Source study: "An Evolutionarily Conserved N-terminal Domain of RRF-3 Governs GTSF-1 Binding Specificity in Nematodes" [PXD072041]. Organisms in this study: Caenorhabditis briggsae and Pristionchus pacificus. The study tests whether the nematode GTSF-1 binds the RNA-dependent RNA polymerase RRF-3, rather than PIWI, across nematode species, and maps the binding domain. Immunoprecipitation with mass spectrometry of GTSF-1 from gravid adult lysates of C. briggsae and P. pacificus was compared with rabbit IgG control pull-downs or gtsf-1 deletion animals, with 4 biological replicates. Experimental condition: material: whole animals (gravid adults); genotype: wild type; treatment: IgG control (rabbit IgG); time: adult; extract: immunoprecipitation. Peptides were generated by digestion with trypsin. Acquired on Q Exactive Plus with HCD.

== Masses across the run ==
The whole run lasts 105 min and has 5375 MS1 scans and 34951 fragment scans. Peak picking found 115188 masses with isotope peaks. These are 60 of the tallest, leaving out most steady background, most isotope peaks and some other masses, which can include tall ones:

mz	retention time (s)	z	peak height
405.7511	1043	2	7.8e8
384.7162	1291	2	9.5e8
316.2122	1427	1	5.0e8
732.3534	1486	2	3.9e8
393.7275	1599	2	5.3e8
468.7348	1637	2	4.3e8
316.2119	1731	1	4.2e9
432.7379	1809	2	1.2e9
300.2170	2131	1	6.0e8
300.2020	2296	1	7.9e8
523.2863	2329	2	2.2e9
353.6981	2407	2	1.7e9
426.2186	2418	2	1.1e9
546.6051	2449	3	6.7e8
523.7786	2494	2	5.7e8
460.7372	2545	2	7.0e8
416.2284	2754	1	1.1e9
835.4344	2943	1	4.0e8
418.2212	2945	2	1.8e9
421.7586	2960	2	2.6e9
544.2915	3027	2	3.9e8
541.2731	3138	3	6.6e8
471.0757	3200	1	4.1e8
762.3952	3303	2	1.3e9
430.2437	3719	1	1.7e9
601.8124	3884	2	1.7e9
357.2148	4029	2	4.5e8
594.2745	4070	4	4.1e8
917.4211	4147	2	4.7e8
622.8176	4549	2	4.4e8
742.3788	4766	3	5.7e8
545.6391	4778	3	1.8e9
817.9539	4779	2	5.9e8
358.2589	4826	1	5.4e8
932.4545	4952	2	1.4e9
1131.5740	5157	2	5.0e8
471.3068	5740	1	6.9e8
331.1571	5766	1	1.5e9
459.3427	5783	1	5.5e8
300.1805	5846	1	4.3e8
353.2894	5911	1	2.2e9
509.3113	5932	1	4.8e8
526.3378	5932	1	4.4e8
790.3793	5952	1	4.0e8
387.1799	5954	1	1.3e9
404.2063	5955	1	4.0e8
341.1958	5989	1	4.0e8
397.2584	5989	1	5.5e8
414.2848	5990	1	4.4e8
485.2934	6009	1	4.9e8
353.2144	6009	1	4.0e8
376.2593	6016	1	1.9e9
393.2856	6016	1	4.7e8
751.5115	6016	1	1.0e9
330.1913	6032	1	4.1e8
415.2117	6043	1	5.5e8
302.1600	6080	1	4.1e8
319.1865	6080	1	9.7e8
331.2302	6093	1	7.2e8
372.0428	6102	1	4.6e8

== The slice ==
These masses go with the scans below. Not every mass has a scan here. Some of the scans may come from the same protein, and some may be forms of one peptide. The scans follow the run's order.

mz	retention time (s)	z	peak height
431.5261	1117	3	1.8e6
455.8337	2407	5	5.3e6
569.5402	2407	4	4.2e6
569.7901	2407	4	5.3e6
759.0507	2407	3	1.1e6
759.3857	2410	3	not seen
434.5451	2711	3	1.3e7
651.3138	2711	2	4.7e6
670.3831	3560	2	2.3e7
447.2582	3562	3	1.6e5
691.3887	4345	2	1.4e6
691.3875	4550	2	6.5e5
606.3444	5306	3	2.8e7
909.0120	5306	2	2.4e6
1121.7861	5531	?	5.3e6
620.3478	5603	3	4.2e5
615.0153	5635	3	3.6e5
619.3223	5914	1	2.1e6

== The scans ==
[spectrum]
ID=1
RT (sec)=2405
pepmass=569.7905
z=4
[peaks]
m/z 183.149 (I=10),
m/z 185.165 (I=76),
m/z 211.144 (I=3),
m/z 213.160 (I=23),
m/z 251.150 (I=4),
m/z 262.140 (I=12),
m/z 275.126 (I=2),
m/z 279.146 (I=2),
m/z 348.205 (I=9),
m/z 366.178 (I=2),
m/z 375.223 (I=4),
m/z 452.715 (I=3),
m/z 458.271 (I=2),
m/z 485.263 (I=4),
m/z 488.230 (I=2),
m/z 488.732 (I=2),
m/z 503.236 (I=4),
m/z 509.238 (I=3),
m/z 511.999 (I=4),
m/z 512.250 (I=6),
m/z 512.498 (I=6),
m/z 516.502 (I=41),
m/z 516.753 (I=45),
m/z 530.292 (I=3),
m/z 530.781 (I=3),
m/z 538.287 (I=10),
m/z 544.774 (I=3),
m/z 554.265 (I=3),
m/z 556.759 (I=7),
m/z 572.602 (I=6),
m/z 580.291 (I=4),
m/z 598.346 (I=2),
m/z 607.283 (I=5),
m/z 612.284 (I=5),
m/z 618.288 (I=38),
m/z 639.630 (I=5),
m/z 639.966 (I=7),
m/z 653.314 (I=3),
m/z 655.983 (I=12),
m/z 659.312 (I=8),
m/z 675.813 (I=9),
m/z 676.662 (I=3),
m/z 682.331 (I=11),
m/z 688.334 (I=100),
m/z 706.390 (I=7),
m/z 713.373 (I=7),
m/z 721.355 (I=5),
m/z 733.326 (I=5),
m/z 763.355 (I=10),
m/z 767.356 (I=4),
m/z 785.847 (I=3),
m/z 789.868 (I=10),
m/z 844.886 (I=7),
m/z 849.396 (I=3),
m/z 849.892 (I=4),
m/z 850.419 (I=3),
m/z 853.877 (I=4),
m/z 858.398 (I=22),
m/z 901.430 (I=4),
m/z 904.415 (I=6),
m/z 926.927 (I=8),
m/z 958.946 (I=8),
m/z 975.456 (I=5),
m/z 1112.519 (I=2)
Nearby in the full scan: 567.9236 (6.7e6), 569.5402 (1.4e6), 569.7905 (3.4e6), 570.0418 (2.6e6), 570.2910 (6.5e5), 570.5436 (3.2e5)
Assignment: IVPLHHLDHTHAHNDYLDK picked at isotope +1
Match confidence: confident
From: Uncharacterized protein (WBGene00098367, A0A2A6C6W1, Pristionchus pacificus)
Fragment matches:
262.140 y2
375.223 y3
538.287 y4
653.314 y5
767.356 y6
904.415 y7
452.715 y7 2+
975.456 y8
488.230 y8 2+
1112.519 y9
556.759 y9 2+
607.283 y10 2+
675.813 y11 2+
733.326 y12 2+
789.868 y13 2+
858.398 y14 2+
572.602 y14 3+
926.927 y15 2+
618.288 y15 3+
655.983 y16 3+
688.334 y17 3+
516.502 y17 4+
721.355 y18 3+
213.160 b2
849.396 y14-H2O 2+
849.892 y14-NH3 2+
185.165 a2
183.149 int PL-CO
211.144 int PL
251.150 int LH
275.126 int HH
348.205 int PLH
366.178 int HLD
485.263 int PLHH
503.236 int HHLD
598.346 int PLHHL
713.373 int PLHHLD
488.732 y8 2+ isotope
516.753 y17 4+ isotope

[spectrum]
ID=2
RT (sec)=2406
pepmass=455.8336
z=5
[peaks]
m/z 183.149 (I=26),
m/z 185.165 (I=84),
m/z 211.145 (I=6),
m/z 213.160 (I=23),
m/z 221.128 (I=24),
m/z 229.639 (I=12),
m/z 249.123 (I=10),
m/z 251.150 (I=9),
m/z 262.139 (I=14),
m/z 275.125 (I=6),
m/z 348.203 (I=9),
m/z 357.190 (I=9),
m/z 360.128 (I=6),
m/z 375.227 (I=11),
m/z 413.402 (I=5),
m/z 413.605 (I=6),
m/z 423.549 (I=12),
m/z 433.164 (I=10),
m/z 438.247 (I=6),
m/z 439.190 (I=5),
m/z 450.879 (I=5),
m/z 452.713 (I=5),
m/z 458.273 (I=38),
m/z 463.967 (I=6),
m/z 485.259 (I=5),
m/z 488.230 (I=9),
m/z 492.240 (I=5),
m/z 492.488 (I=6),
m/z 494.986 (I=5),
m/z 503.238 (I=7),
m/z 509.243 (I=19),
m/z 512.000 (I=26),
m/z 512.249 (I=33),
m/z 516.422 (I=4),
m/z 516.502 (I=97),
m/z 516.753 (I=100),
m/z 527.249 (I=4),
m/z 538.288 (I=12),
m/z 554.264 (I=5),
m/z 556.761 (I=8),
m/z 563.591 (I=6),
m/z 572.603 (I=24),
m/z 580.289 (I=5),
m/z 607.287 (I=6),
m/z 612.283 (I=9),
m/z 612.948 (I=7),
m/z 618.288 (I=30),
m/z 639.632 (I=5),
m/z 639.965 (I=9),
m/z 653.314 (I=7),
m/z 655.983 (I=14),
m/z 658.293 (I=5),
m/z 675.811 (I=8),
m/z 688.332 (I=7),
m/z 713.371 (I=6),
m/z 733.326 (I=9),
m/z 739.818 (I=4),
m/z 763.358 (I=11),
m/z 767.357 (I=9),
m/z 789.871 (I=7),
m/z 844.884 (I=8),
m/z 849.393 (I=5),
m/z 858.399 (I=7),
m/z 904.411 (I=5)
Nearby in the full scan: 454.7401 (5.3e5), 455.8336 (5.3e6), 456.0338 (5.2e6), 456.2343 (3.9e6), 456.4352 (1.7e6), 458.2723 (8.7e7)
Assignment: IVPLHHLDHTHAHNDYLDK
Match confidence: confident
From: Uncharacterized protein (WBGene00098367, A0A2A6C6W1, Pristionchus pacificus)
Fragment matches:
262.139 y2
375.227 y3
538.288 y4
653.314 y5
767.357 y6
904.411 y7
452.713 y7 2+
488.230 y8 2+
556.761 y9 2+
607.287 y10 2+
675.811 y11 2+
450.879 y11 3+
733.326 y12 2+
789.871 y13 2+
858.399 y14 2+
572.603 y14 3+
618.288 y15 3+
655.983 y16 3+
688.332 y17 3+
413.402 y17 5+
213.160 b2
849.393 y14-H2O 2+
185.165 a2
348.203 int PLH
503.238 int HHLD
713.371 int PLHHLD
413.605 y17 5+ isotope

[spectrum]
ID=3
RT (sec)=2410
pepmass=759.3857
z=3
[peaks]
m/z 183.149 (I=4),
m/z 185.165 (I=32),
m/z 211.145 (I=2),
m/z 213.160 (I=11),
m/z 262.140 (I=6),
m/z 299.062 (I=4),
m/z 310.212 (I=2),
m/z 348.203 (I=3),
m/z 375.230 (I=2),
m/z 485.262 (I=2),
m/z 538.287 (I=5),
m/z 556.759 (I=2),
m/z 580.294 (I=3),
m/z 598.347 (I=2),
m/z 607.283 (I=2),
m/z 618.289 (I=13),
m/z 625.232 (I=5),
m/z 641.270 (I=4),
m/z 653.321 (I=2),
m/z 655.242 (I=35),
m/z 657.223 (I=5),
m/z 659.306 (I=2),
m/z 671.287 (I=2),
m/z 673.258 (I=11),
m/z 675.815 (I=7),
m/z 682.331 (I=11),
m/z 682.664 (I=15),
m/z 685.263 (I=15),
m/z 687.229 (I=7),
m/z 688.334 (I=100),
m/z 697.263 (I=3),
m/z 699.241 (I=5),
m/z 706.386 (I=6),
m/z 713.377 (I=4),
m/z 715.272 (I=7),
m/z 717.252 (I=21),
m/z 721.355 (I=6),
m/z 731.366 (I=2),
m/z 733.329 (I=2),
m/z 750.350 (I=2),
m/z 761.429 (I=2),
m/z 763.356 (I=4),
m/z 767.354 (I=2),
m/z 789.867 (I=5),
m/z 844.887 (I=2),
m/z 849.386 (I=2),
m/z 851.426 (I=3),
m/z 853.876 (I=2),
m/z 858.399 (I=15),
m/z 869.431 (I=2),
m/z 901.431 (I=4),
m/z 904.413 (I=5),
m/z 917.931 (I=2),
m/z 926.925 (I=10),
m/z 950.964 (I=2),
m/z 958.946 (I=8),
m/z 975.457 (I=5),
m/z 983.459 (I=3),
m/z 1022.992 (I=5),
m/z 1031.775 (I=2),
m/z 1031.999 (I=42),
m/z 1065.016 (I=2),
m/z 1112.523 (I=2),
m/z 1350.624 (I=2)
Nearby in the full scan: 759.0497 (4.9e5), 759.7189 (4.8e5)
Assignment: IVPLHHLDHTHAHNDYLDK picked at isotope +1
Match confidence: confident
From: Uncharacterized protein (WBGene00098367, A0A2A6C6W1, Pristionchus pacificus)
Fragment matches:
262.140 y2
375.230 y3
538.287 y4
653.321 y5
767.354 y6
904.413 y7
975.457 y8
1112.523 y9
556.759 y9 2+
607.283 y10 2+
1350.624 y11
675.815 y11 2+
733.329 y12 2+
789.867 y13 2+
858.399 y14 2+
926.925 y15 2+
983.459 y16 2+
1031.999 y17 2+
688.334 y17 3+
721.355 y18 3+
213.160 b2
310.212 b3
869.431 b15 2+
950.964 b16 2+
1065.016 b18 2+
849.386 y14-H2O 2+
917.931 y15-H2O 2+
1022.992 y17-H2O 2+
185.165 a2
348.203 int PLH
485.262 int PLHH
598.347 int PLHHL
713.377 int PLHHLD

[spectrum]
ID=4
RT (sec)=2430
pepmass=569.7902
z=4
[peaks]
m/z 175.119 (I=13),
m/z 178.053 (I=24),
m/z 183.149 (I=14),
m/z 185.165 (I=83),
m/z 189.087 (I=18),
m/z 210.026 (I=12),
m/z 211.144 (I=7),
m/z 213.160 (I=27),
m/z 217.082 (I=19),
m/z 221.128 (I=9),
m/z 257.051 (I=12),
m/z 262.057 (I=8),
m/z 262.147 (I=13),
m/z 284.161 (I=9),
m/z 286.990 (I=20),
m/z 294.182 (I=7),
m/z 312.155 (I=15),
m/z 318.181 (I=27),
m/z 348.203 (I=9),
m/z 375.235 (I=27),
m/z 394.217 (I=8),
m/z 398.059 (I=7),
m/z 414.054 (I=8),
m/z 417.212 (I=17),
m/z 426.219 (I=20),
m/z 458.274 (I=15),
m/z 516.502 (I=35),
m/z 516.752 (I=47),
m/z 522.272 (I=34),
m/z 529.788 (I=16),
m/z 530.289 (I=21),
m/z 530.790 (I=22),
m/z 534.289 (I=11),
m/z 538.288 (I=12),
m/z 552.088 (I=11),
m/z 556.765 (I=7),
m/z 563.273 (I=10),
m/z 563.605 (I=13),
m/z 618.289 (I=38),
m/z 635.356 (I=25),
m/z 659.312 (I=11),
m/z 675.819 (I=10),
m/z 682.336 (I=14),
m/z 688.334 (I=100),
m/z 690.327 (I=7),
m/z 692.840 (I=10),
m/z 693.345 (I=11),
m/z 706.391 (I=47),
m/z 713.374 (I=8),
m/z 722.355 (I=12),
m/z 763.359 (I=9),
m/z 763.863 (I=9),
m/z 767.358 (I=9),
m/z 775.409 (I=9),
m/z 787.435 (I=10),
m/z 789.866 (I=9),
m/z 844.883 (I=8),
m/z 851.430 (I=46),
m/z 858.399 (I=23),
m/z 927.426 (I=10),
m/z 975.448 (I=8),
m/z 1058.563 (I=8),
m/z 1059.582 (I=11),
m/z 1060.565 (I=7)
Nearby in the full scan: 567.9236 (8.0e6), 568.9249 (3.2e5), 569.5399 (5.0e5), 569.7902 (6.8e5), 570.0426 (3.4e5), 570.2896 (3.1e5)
Assignment: IVPLHHLDHTHAHNDYLDK picked at isotope +1
Match confidence: confident
From: Uncharacterized protein (WBGene00098367, A0A2A6C6W1, Pristionchus pacificus)
Fragment matches:
538.288 y4
767.358 y6
975.448 y8
556.765 y9 2+
675.819 y11 2+
789.866 y13 2+
858.399 y14 2+
618.289 y15 3+
688.334 y17 3+
516.502 y17 4+
213.160 b2
185.165 a2
348.203 int PLH
713.374 int PLHHLD
516.752 y17 4+ isotope

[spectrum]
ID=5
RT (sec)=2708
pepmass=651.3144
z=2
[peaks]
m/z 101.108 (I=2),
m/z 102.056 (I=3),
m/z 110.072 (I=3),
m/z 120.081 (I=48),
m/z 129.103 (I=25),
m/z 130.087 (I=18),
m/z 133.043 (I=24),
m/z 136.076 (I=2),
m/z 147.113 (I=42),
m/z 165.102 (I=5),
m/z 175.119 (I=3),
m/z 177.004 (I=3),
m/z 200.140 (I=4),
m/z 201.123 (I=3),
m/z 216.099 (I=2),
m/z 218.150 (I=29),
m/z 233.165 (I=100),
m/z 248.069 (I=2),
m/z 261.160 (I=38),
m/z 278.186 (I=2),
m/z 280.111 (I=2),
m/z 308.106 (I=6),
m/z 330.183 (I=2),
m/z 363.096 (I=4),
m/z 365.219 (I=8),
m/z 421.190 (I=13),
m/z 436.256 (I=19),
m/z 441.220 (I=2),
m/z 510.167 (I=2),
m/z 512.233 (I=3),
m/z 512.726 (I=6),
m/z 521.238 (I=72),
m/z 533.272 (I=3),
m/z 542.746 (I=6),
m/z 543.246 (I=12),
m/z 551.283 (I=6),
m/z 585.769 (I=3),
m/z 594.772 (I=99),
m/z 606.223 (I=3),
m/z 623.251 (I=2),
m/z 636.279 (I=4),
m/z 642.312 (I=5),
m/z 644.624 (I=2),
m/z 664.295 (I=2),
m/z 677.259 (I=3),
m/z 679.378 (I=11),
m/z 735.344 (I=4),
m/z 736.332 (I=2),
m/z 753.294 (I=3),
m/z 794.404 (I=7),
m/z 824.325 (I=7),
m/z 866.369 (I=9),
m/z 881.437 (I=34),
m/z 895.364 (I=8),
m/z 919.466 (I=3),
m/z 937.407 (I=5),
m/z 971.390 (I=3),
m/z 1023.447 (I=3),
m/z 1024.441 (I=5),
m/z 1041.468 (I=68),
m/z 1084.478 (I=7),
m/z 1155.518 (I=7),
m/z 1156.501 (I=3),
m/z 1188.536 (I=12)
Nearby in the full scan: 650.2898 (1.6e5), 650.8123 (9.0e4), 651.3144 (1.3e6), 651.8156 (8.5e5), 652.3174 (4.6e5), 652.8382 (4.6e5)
Assignment: IFC(+57.02)SDKDAFAK
Match confidence: confident
From: Uncharacterized protein (WBGene00098367, A0A2A6C6W1, Pristionchus pacificus)
Fragment matches:
147.113 y1
218.150 y2
365.219 y3
436.256 y4
551.283 y5
679.378 y6
794.404 y7
881.437 y8
441.220 y8 2+
1041.468 y9
521.238 y9 2+
1188.536 y10
594.772 y10 2+
261.160 b2
421.190 b3
623.251 b5
866.369 b7
937.407 b8
1084.478 b9
542.746 b9 2+
1155.518 b10
129.103 y1-H2O
130.087 y1-NH3
200.140 y2-H2O
201.123 y2-NH3
533.272 y5-H2O
1024.441 y9-NH3
512.233 y9-H2O 2+
512.726 y9-NH3 2+
585.769 y10-H2O 2+
233.165 a2
642.312 p-H2O 2+
248.069 int C(+57.02)S
280.111 int FC(+57.02)-CO
308.106 int FC(+57.02)
363.096 int C(+57.02)SD
510.167 int FC(+57.02)SD
101.108 immonium K
120.081 immonium F
133.043 immonium C(cam)

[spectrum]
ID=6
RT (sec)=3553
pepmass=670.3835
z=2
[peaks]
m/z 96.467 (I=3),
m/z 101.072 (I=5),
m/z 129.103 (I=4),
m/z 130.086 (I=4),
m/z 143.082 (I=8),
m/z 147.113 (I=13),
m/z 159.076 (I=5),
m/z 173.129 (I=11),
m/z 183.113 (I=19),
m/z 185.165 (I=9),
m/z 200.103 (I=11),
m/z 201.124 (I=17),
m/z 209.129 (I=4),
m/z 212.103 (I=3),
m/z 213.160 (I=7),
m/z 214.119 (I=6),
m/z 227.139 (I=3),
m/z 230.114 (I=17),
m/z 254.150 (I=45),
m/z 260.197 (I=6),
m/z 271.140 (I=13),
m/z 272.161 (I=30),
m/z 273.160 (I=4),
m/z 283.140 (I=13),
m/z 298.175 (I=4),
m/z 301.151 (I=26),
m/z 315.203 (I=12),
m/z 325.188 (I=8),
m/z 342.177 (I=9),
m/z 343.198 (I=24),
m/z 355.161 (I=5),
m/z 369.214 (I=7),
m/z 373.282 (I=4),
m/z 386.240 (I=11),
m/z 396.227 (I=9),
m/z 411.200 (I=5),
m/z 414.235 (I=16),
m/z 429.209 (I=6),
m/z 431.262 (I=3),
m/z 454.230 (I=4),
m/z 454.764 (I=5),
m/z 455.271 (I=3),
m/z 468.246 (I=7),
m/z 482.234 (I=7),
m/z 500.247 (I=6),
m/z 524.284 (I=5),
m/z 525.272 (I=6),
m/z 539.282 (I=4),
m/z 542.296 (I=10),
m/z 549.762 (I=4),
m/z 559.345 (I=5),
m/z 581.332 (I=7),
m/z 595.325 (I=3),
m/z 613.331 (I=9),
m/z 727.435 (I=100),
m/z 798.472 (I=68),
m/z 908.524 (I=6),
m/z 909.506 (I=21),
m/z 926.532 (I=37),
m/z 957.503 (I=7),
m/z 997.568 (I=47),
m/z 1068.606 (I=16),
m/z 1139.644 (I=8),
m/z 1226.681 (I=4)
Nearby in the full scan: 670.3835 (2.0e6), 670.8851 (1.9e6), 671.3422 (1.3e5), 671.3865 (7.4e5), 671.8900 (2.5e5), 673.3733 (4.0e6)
Assignment: LSAAAQAPAGEIIK
Match confidence: confident
From: Uncharacterized protein (WBGene00098367, A0A2A6C6W1, Pristionchus pacificus)
Fragment matches:
147.113 y1
260.197 y2
373.282 y3
559.345 y5
727.435 y7
798.472 y8
926.532 y9
997.568 y10
1068.606 y11
1139.644 y12
1226.681 y13
201.124 b2
272.161 b3
343.198 b4
414.235 b5
542.296 b6
613.331 b7
129.103 y1-H2O
130.086 y1-NH3
908.524 y9-H2O
909.506 y9-NH3
454.764 y9-H2O 2+
183.113 b2-H2O
254.150 b3-H2O
325.188 b4-H2O
396.227 b5-H2O
524.284 b6-H2O
525.272 b6-NH3
595.325 b7-H2O
173.129 a2
315.203 a4
386.240 a5
143.082 int AA
159.076 int SA
200.103 int AQ
212.103 int SAA-H2O
214.119 int AAA
230.114 int SAA
271.140 int AAQ
301.151 int SAAA
342.177 int AAAQ
355.161 int PAGE
468.246 int PAGEI
581.332 int PAGEII
101.072 immonium Q

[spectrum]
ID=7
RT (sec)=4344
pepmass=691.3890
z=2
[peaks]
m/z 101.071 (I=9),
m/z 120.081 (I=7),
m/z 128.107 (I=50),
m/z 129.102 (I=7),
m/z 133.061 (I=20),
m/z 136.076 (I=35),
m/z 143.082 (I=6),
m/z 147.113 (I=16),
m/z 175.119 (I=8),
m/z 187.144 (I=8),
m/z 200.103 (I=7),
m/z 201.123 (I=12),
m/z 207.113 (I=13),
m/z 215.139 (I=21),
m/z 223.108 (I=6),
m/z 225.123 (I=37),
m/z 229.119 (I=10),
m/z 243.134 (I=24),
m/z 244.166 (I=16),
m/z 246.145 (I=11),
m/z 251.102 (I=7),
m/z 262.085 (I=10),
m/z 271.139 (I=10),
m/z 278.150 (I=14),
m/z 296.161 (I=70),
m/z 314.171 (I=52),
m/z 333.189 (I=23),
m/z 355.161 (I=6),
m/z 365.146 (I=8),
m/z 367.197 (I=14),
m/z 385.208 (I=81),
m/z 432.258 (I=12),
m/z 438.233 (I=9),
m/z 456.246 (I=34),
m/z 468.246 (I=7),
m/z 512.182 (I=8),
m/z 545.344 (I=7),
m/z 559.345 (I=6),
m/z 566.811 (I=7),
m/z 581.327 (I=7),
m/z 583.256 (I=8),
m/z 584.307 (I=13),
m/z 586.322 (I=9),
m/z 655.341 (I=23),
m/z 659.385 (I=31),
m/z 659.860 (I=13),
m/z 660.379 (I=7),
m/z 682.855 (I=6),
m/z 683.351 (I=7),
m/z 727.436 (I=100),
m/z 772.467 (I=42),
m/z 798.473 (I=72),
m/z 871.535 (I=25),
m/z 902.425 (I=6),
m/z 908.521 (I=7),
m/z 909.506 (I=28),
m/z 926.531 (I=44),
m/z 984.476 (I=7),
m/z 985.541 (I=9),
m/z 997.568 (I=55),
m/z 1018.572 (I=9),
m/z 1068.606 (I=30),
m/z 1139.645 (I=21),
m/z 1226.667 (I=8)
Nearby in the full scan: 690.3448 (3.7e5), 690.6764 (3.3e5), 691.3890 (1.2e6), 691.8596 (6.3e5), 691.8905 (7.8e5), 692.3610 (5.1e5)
Relative to scan 6, this peptide measures about 42.01 Da heavier. Recurring here: that scan's y5, y7, y8, y9, y10, y11, y12 and y13. Moved by the same mass: scan 6's b2 to 243.134, b3 to 314.171, b4 to 385.208, b5 to 456.246, b6 to 584.307.
Assignment: (+42.01)-LSAAAQAPAGEIIK
Match confidence: likely
From: Uncharacterized protein (WBGene00098367, A0A2A6C6W1, Pristionchus pacificus), if the peptide is right
Fragment matches:
147.113 y1
559.345 y5
727.436 y7
798.473 y8
926.531 y9
997.568 y10
1068.606 y11
1139.645 y12
1226.667 y13
243.134 b2
314.171 b3
385.208 b4
456.246 b5
584.307 b6
655.341 b7
129.102 y1-H2O
908.521 y9-H2O
909.506 y9-NH3
225.123 b2-H2O
296.161 b3-H2O
367.197 b4-H2O
438.233 b5-H2O
128.107 a1
215.139 a2
143.082 int AA
200.103 int AQ
271.139 int AAQ
355.161 int PAGE
468.246 int PAGEI
581.327 int PAGEII
101.071 immonium Q

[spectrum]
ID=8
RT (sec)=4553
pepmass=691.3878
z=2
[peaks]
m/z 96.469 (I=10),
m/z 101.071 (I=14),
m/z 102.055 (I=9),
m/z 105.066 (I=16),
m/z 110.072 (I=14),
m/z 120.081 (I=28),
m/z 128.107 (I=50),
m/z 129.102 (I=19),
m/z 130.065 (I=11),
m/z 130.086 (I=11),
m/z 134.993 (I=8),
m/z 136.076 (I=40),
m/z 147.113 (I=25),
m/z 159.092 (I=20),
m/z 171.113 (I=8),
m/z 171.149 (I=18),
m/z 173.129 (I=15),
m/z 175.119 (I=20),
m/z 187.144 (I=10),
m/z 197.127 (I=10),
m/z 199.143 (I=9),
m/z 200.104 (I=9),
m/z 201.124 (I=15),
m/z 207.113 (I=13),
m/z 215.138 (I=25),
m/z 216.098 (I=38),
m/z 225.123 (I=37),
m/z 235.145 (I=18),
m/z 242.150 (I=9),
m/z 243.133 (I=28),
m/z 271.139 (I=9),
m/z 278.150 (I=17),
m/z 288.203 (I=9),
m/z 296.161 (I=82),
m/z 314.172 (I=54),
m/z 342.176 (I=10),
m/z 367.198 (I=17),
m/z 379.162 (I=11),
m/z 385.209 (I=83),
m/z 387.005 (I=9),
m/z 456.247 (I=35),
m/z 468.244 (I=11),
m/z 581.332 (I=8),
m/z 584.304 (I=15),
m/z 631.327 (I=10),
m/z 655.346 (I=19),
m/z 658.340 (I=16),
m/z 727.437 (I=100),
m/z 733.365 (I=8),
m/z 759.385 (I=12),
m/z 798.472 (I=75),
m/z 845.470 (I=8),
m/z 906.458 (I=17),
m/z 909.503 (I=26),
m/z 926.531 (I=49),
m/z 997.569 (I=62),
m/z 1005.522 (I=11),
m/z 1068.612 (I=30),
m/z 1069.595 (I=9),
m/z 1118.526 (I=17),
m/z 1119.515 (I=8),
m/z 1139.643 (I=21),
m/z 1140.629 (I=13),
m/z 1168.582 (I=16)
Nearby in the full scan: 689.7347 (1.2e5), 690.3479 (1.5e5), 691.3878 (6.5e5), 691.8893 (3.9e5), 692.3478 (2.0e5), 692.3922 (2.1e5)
Compared with scan 6, the neutral mass is about 42.01 Da heavier. Shared peaks include scan 6's y1, y7, y8, y9, y10, y11 and y12. Shifted by that mass: scan 6's b2 to 243.133, b3 to 314.172, b4 to 385.209, b5 to 456.247, b6 to 584.304.
Assignment: (+42.01)-LSAAAQAPAGEIIK
Match confidence: likely
From: Uncharacterized protein (WBGene00098367, A0A2A6C6W1, Pristionchus pacificus), if the peptide is right
Fragment matches:
147.113 y1
727.437 y7
798.472 y8
926.531 y9
997.569 y10
1068.612 y11
1139.643 y12
243.133 b2
314.172 b3
385.209 b4
456.247 b5
584.304 b6
655.346 b7
129.102 y1-H2O
130.086 y1-NH3
909.503 y9-NH3
225.123 b2-H2O
296.161 b3-H2O
367.198 b4-H2O
128.107 a1
215.138 a2
200.104 int AQ
271.139 int AAQ
342.176 int AAAQ
468.244 int PAGEI
581.332 int PAGEII
101.071 immonium Q
102.055 immonium E

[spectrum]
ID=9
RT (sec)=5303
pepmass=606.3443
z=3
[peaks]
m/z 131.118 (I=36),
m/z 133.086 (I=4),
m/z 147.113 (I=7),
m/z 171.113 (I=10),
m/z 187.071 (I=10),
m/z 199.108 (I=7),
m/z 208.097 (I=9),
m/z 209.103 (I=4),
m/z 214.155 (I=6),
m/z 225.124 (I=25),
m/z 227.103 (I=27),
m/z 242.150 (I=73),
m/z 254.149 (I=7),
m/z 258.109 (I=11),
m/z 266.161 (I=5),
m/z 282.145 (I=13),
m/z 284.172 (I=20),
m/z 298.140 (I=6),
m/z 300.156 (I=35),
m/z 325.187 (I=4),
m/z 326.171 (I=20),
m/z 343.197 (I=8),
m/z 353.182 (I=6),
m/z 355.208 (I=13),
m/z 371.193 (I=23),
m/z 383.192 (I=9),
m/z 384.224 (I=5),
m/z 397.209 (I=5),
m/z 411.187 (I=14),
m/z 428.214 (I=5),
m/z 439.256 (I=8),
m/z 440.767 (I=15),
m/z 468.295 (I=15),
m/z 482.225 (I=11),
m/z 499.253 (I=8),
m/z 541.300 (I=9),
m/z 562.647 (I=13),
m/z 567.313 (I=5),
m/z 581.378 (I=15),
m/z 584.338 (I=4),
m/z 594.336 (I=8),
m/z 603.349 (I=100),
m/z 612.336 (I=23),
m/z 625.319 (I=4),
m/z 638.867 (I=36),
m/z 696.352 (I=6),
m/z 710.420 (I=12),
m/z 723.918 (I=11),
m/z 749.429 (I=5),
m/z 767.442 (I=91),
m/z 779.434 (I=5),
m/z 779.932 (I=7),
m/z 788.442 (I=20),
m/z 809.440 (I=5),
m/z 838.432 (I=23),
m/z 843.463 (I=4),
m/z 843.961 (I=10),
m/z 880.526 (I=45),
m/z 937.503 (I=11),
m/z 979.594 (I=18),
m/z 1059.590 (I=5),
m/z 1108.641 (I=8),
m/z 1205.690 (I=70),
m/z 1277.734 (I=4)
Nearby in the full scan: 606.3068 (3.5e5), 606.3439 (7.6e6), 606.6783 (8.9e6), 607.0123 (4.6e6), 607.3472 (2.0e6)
Assignment: IQEGLAPEVLGEILAHK
Match confidence: confident
From: Uncharacterized protein (WBGene00098367, A0A2A6C6W1, Pristionchus pacificus)
Fragment matches:
147.113 y1
284.172 y2
355.208 y3
468.295 y4
581.378 y5
710.420 y6
767.442 y7
384.224 y7 2+
880.526 y8
440.767 y8 2+
979.594 y9
1108.641 y10
1205.690 y11
603.349 y11 2+
638.867 y12 2+
723.918 y14 2+
788.442 y15 2+
242.150 b2
371.193 b3
428.214 b4
541.300 b5
612.336 b6
838.432 b8
937.503 b9
266.161 y2-H2O
749.429 y7-H2O
779.434 y15-H2O 2+
779.932 y15-NH3 2+
843.463 y16-H2O 2+
843.961 y16-NH3 2+
225.124 b2-NH3
353.182 b3-H2O
411.187 b4-NH3
214.155 a2
343.197 a3
584.338 a6
171.113 int GL
187.071 int EG
199.108 int PE-CO
209.103 int AH
227.103 int PE
258.109 int QE
282.145 int EGL-H2O
298.140 int APE
300.156 int EGL
326.171 int PEV
397.209 int APEV
439.256 int PEVL
625.319 int PEVLGE

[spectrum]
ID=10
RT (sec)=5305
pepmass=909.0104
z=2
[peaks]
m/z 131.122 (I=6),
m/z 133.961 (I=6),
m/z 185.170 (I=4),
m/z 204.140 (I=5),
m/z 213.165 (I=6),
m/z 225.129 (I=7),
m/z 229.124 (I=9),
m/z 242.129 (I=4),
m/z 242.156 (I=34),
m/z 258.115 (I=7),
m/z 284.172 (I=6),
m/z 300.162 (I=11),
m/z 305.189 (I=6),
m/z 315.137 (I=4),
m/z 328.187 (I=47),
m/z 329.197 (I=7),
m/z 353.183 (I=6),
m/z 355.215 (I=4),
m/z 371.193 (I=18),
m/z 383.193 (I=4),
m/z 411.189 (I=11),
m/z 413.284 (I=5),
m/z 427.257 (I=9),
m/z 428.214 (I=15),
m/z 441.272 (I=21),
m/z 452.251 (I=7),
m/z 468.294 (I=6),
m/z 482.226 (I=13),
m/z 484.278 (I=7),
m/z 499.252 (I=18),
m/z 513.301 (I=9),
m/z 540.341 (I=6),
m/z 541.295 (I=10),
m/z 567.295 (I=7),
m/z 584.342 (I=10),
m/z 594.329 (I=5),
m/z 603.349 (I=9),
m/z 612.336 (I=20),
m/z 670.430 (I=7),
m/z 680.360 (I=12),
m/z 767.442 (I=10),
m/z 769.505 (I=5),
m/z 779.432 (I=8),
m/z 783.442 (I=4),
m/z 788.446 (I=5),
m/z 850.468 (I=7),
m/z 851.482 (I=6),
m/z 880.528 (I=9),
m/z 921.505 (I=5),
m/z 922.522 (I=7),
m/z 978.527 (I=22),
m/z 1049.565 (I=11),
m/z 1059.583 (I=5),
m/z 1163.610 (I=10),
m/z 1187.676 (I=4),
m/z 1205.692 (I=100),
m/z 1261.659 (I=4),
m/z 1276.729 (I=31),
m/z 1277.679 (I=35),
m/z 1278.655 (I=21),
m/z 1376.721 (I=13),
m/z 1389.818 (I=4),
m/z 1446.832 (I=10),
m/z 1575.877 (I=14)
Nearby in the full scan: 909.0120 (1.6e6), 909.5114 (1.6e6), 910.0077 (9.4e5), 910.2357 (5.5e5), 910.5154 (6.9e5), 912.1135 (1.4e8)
The same neutral mass as scan 9, at another charge and at about the same time. Recurring here: scan 9's b6, y2, y4, y7, y8, y11, y11 2+ and y15 2+.
Assignment: IQEGLAPEVLGEILAHK
Match confidence: confident
From: Uncharacterized protein (WBGene00098367, A0A2A6C6W1, Pristionchus pacificus)
Fragment matches:
284.172 y2
468.294 y4
767.442 y7
880.528 y8
1205.692 y11
603.349 y11 2+
1276.729 y12
1389.818 y13
1446.832 y14
1575.877 y15
788.446 y15 2+
371.193 b3
428.214 b4
541.295 b5
612.336 b6
1187.676 y11-H2O
779.432 y15-H2O 2+
353.183 b3-H2O
411.189 b4-NH3
594.329 b6-H2O
513.301 a5
584.342 a6
427.257 int EILA

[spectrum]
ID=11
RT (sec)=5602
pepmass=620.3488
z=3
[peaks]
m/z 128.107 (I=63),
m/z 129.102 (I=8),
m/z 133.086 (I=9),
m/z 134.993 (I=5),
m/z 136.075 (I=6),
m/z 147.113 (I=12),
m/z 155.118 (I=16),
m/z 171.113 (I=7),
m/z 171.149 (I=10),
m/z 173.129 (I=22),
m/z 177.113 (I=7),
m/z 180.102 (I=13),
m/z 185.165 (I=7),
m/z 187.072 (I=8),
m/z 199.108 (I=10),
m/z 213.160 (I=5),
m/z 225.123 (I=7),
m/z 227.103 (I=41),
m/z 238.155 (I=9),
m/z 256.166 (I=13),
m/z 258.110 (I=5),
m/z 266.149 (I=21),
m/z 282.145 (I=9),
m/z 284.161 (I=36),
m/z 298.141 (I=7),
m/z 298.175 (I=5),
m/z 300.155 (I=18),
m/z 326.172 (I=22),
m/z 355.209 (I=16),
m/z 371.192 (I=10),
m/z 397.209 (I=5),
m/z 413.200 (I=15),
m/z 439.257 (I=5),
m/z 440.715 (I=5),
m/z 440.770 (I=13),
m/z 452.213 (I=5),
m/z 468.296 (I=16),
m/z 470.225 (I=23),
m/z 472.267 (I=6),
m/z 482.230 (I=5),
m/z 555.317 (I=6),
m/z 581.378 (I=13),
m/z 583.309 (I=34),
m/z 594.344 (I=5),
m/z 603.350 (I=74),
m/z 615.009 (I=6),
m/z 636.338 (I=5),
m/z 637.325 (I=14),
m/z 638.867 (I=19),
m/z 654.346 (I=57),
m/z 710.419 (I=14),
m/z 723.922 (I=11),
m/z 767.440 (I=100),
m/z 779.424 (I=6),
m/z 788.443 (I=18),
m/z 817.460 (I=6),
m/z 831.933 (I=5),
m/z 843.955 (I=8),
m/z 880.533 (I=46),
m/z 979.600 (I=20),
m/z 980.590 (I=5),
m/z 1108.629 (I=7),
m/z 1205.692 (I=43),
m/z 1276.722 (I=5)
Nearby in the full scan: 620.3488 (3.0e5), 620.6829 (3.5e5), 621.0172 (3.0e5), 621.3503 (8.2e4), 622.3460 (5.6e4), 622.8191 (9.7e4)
Compared with scan 9, the neutral mass is about 42.01 Da heavier. The peaks in common include that scan's y8 2+, y9, y10, y11, y11 2+, y12 2+, y14 2+ and y15 2+. Shifted by that mass: scan 9's b2 to 284.161, b3 to 413.200, b4 to 470.225, b5 to 583.309, b6 to 654.346.
Assignment: (+42.01)-IQEGLAPEVLGEILAHK
Match confidence: probable
From: Uncharacterized protein (WBGene00098367, A0A2A6C6W1, Pristionchus pacificus)
Fragment matches:
147.113 y1
355.209 y3
468.296 y4
581.378 y5
710.419 y6
767.440 y7
880.533 y8
440.770 y8 2+
979.600 y9
1108.629 y10
1205.692 y11
603.350 y11 2+
1276.722 y12
638.867 y12 2+
723.922 y14 2+
788.443 y15 2+
284.161 b2
413.200 b3
470.225 b4
583.309 b5
654.346 b6
129.102 y1-H2O
594.344 y11-H2O 2+
843.955 y16-NH3 2+
266.149 b2-H2O
452.213 b4-H2O
636.338 b6-H2O
637.325 b6-NH3
128.107 a1
256.166 a2
555.317 a5
171.113 int GL
185.165 int VL-CO
187.072 int EG
199.108 int PE-CO
213.160 int VL
227.103 int PE
258.110 int QE
282.145 int EGL-H2O
298.141 int APE
300.155 int EGL
326.172 int PEV
371.192 int EGLA
397.209 int APEV
439.257 int PEVL

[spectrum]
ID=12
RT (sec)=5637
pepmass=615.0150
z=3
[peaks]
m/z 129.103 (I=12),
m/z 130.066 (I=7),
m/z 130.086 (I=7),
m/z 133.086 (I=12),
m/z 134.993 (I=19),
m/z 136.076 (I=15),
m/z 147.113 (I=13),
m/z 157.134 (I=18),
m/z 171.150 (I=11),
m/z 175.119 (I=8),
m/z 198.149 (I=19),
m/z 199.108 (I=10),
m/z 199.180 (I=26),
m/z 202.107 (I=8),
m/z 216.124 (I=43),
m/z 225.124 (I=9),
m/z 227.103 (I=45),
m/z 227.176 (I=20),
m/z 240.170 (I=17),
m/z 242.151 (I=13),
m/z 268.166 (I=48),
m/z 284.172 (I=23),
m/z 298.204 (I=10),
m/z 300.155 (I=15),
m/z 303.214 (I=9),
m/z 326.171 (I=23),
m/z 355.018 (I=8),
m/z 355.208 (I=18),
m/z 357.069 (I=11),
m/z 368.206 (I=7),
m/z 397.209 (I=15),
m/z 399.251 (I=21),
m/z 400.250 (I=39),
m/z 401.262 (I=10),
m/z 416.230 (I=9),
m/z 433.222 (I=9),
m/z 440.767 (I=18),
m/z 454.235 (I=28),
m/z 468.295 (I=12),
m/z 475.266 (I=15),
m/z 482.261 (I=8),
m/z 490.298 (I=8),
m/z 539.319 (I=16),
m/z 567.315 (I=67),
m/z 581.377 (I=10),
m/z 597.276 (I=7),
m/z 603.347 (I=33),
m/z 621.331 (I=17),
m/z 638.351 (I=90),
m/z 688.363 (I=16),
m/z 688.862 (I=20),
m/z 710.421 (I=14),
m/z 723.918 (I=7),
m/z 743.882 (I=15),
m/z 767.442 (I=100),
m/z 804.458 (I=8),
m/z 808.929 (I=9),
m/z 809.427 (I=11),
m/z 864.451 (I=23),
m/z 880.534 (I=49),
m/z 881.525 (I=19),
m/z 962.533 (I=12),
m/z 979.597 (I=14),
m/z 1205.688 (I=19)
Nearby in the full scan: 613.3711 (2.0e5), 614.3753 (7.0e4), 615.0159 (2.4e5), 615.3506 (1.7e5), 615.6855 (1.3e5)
Against scan 9, this peptide measures about 26.01 Da heavier. Recurring here: scan 9's y6, y7, y8, y8 2+, y9, y11, y11 2+ and y14 2+. Shifted by that mass: that scan's b2 to 268.166, b3 to 397.209, b4 to 454.235, b5 to 567.315, b6 to 638.351.
Assignment: (+26.02)-IQEGLAPEVLGEILAHK
Match confidence: probable
From: Uncharacterized protein (WBGene00098367, A0A2A6C6W1, Pristionchus pacificus)
Fragment matches:
147.113 y1
284.172 y2
355.208 y3
468.295 y4
581.377 y5
710.421 y6
767.442 y7
880.534 y8
440.767 y8 2+
979.597 y9
490.298 y9 2+
1205.688 y11
603.347 y11 2+
723.918 y14 2+
268.166 b2
397.209 b3
454.235 b4
567.315 b5
638.351 b6
864.451 b8
129.103 y1-H2O
130.086 y1-NH3
621.331 b6-NH3
240.170 a2
539.319 a5
199.108 int PE-CO
199.180 int IL-CO
227.103 int PE
227.176 int IL
242.151 int GLA
300.155 int EGL
326.171 int PEV

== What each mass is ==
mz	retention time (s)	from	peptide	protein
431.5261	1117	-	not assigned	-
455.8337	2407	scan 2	IVPLHHLDHTHAHNDYLDK	Uncharacterized protein (A0A2A6C6W1)
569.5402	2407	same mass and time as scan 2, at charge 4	IVPLHHLDHTHAHNDYLDK	Uncharacterized protein (A0A2A6C6W1)
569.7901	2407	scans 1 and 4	IVPLHHLDHTHAHNDYLDK picked at isotope +1	Uncharacterized protein (A0A2A6C6W1)
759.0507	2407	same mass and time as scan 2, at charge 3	IVPLHHLDHTHAHNDYLDK	Uncharacterized protein (A0A2A6C6W1)
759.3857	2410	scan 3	IVPLHHLDHTHAHNDYLDK picked at isotope +1	Uncharacterized protein (A0A2A6C6W1)
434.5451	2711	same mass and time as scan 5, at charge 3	IFC(+57.02)SDKDAFAK	Uncharacterized protein (A0A2A6C6W1)
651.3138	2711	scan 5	IFC(+57.02)SDKDAFAK	Uncharacterized protein (A0A2A6C6W1)
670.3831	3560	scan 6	LSAAAQAPAGEIIK	Uncharacterized protein (A0A2A6C6W1)
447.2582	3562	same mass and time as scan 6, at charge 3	LSAAAQAPAGEIIK	Uncharacterized protein (A0A2A6C6W1)
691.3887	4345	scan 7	(+42.01)-LSAAAQAPAGEIIK (uncertain)	Uncharacterized protein (A0A2A6C6W1), if the peptide is right
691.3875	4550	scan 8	(+42.01)-LSAAAQAPAGEIIK (uncertain)	Uncharacterized protein (A0A2A6C6W1), if the peptide is right
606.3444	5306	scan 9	IQEGLAPEVLGEILAHK	Uncharacterized protein (A0A2A6C6W1)
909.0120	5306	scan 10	IQEGLAPEVLGEILAHK	Uncharacterized protein (A0A2A6C6W1)
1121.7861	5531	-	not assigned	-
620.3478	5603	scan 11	(+42.01)-IQEGLAPEVLGEILAHK	Uncharacterized protein (A0A2A6C6W1)
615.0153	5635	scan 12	(+26.02)-IQEGLAPEVLGEILAHK	Uncharacterized protein (A0A2A6C6W1)
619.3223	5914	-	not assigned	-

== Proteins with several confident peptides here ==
- Scans 1, 2, 3, 4, 5, 6, 9, 10, 11 and 12: 4 peptides of Uncharacterized protein (WBGene00098367, A0A2A6C6W1, Pristionchus pacificus). These scans cover residues 1444-1460, 1469-1487 and 1509-1533 of its 1862 residues. Scans 7 and 8 may belong here too.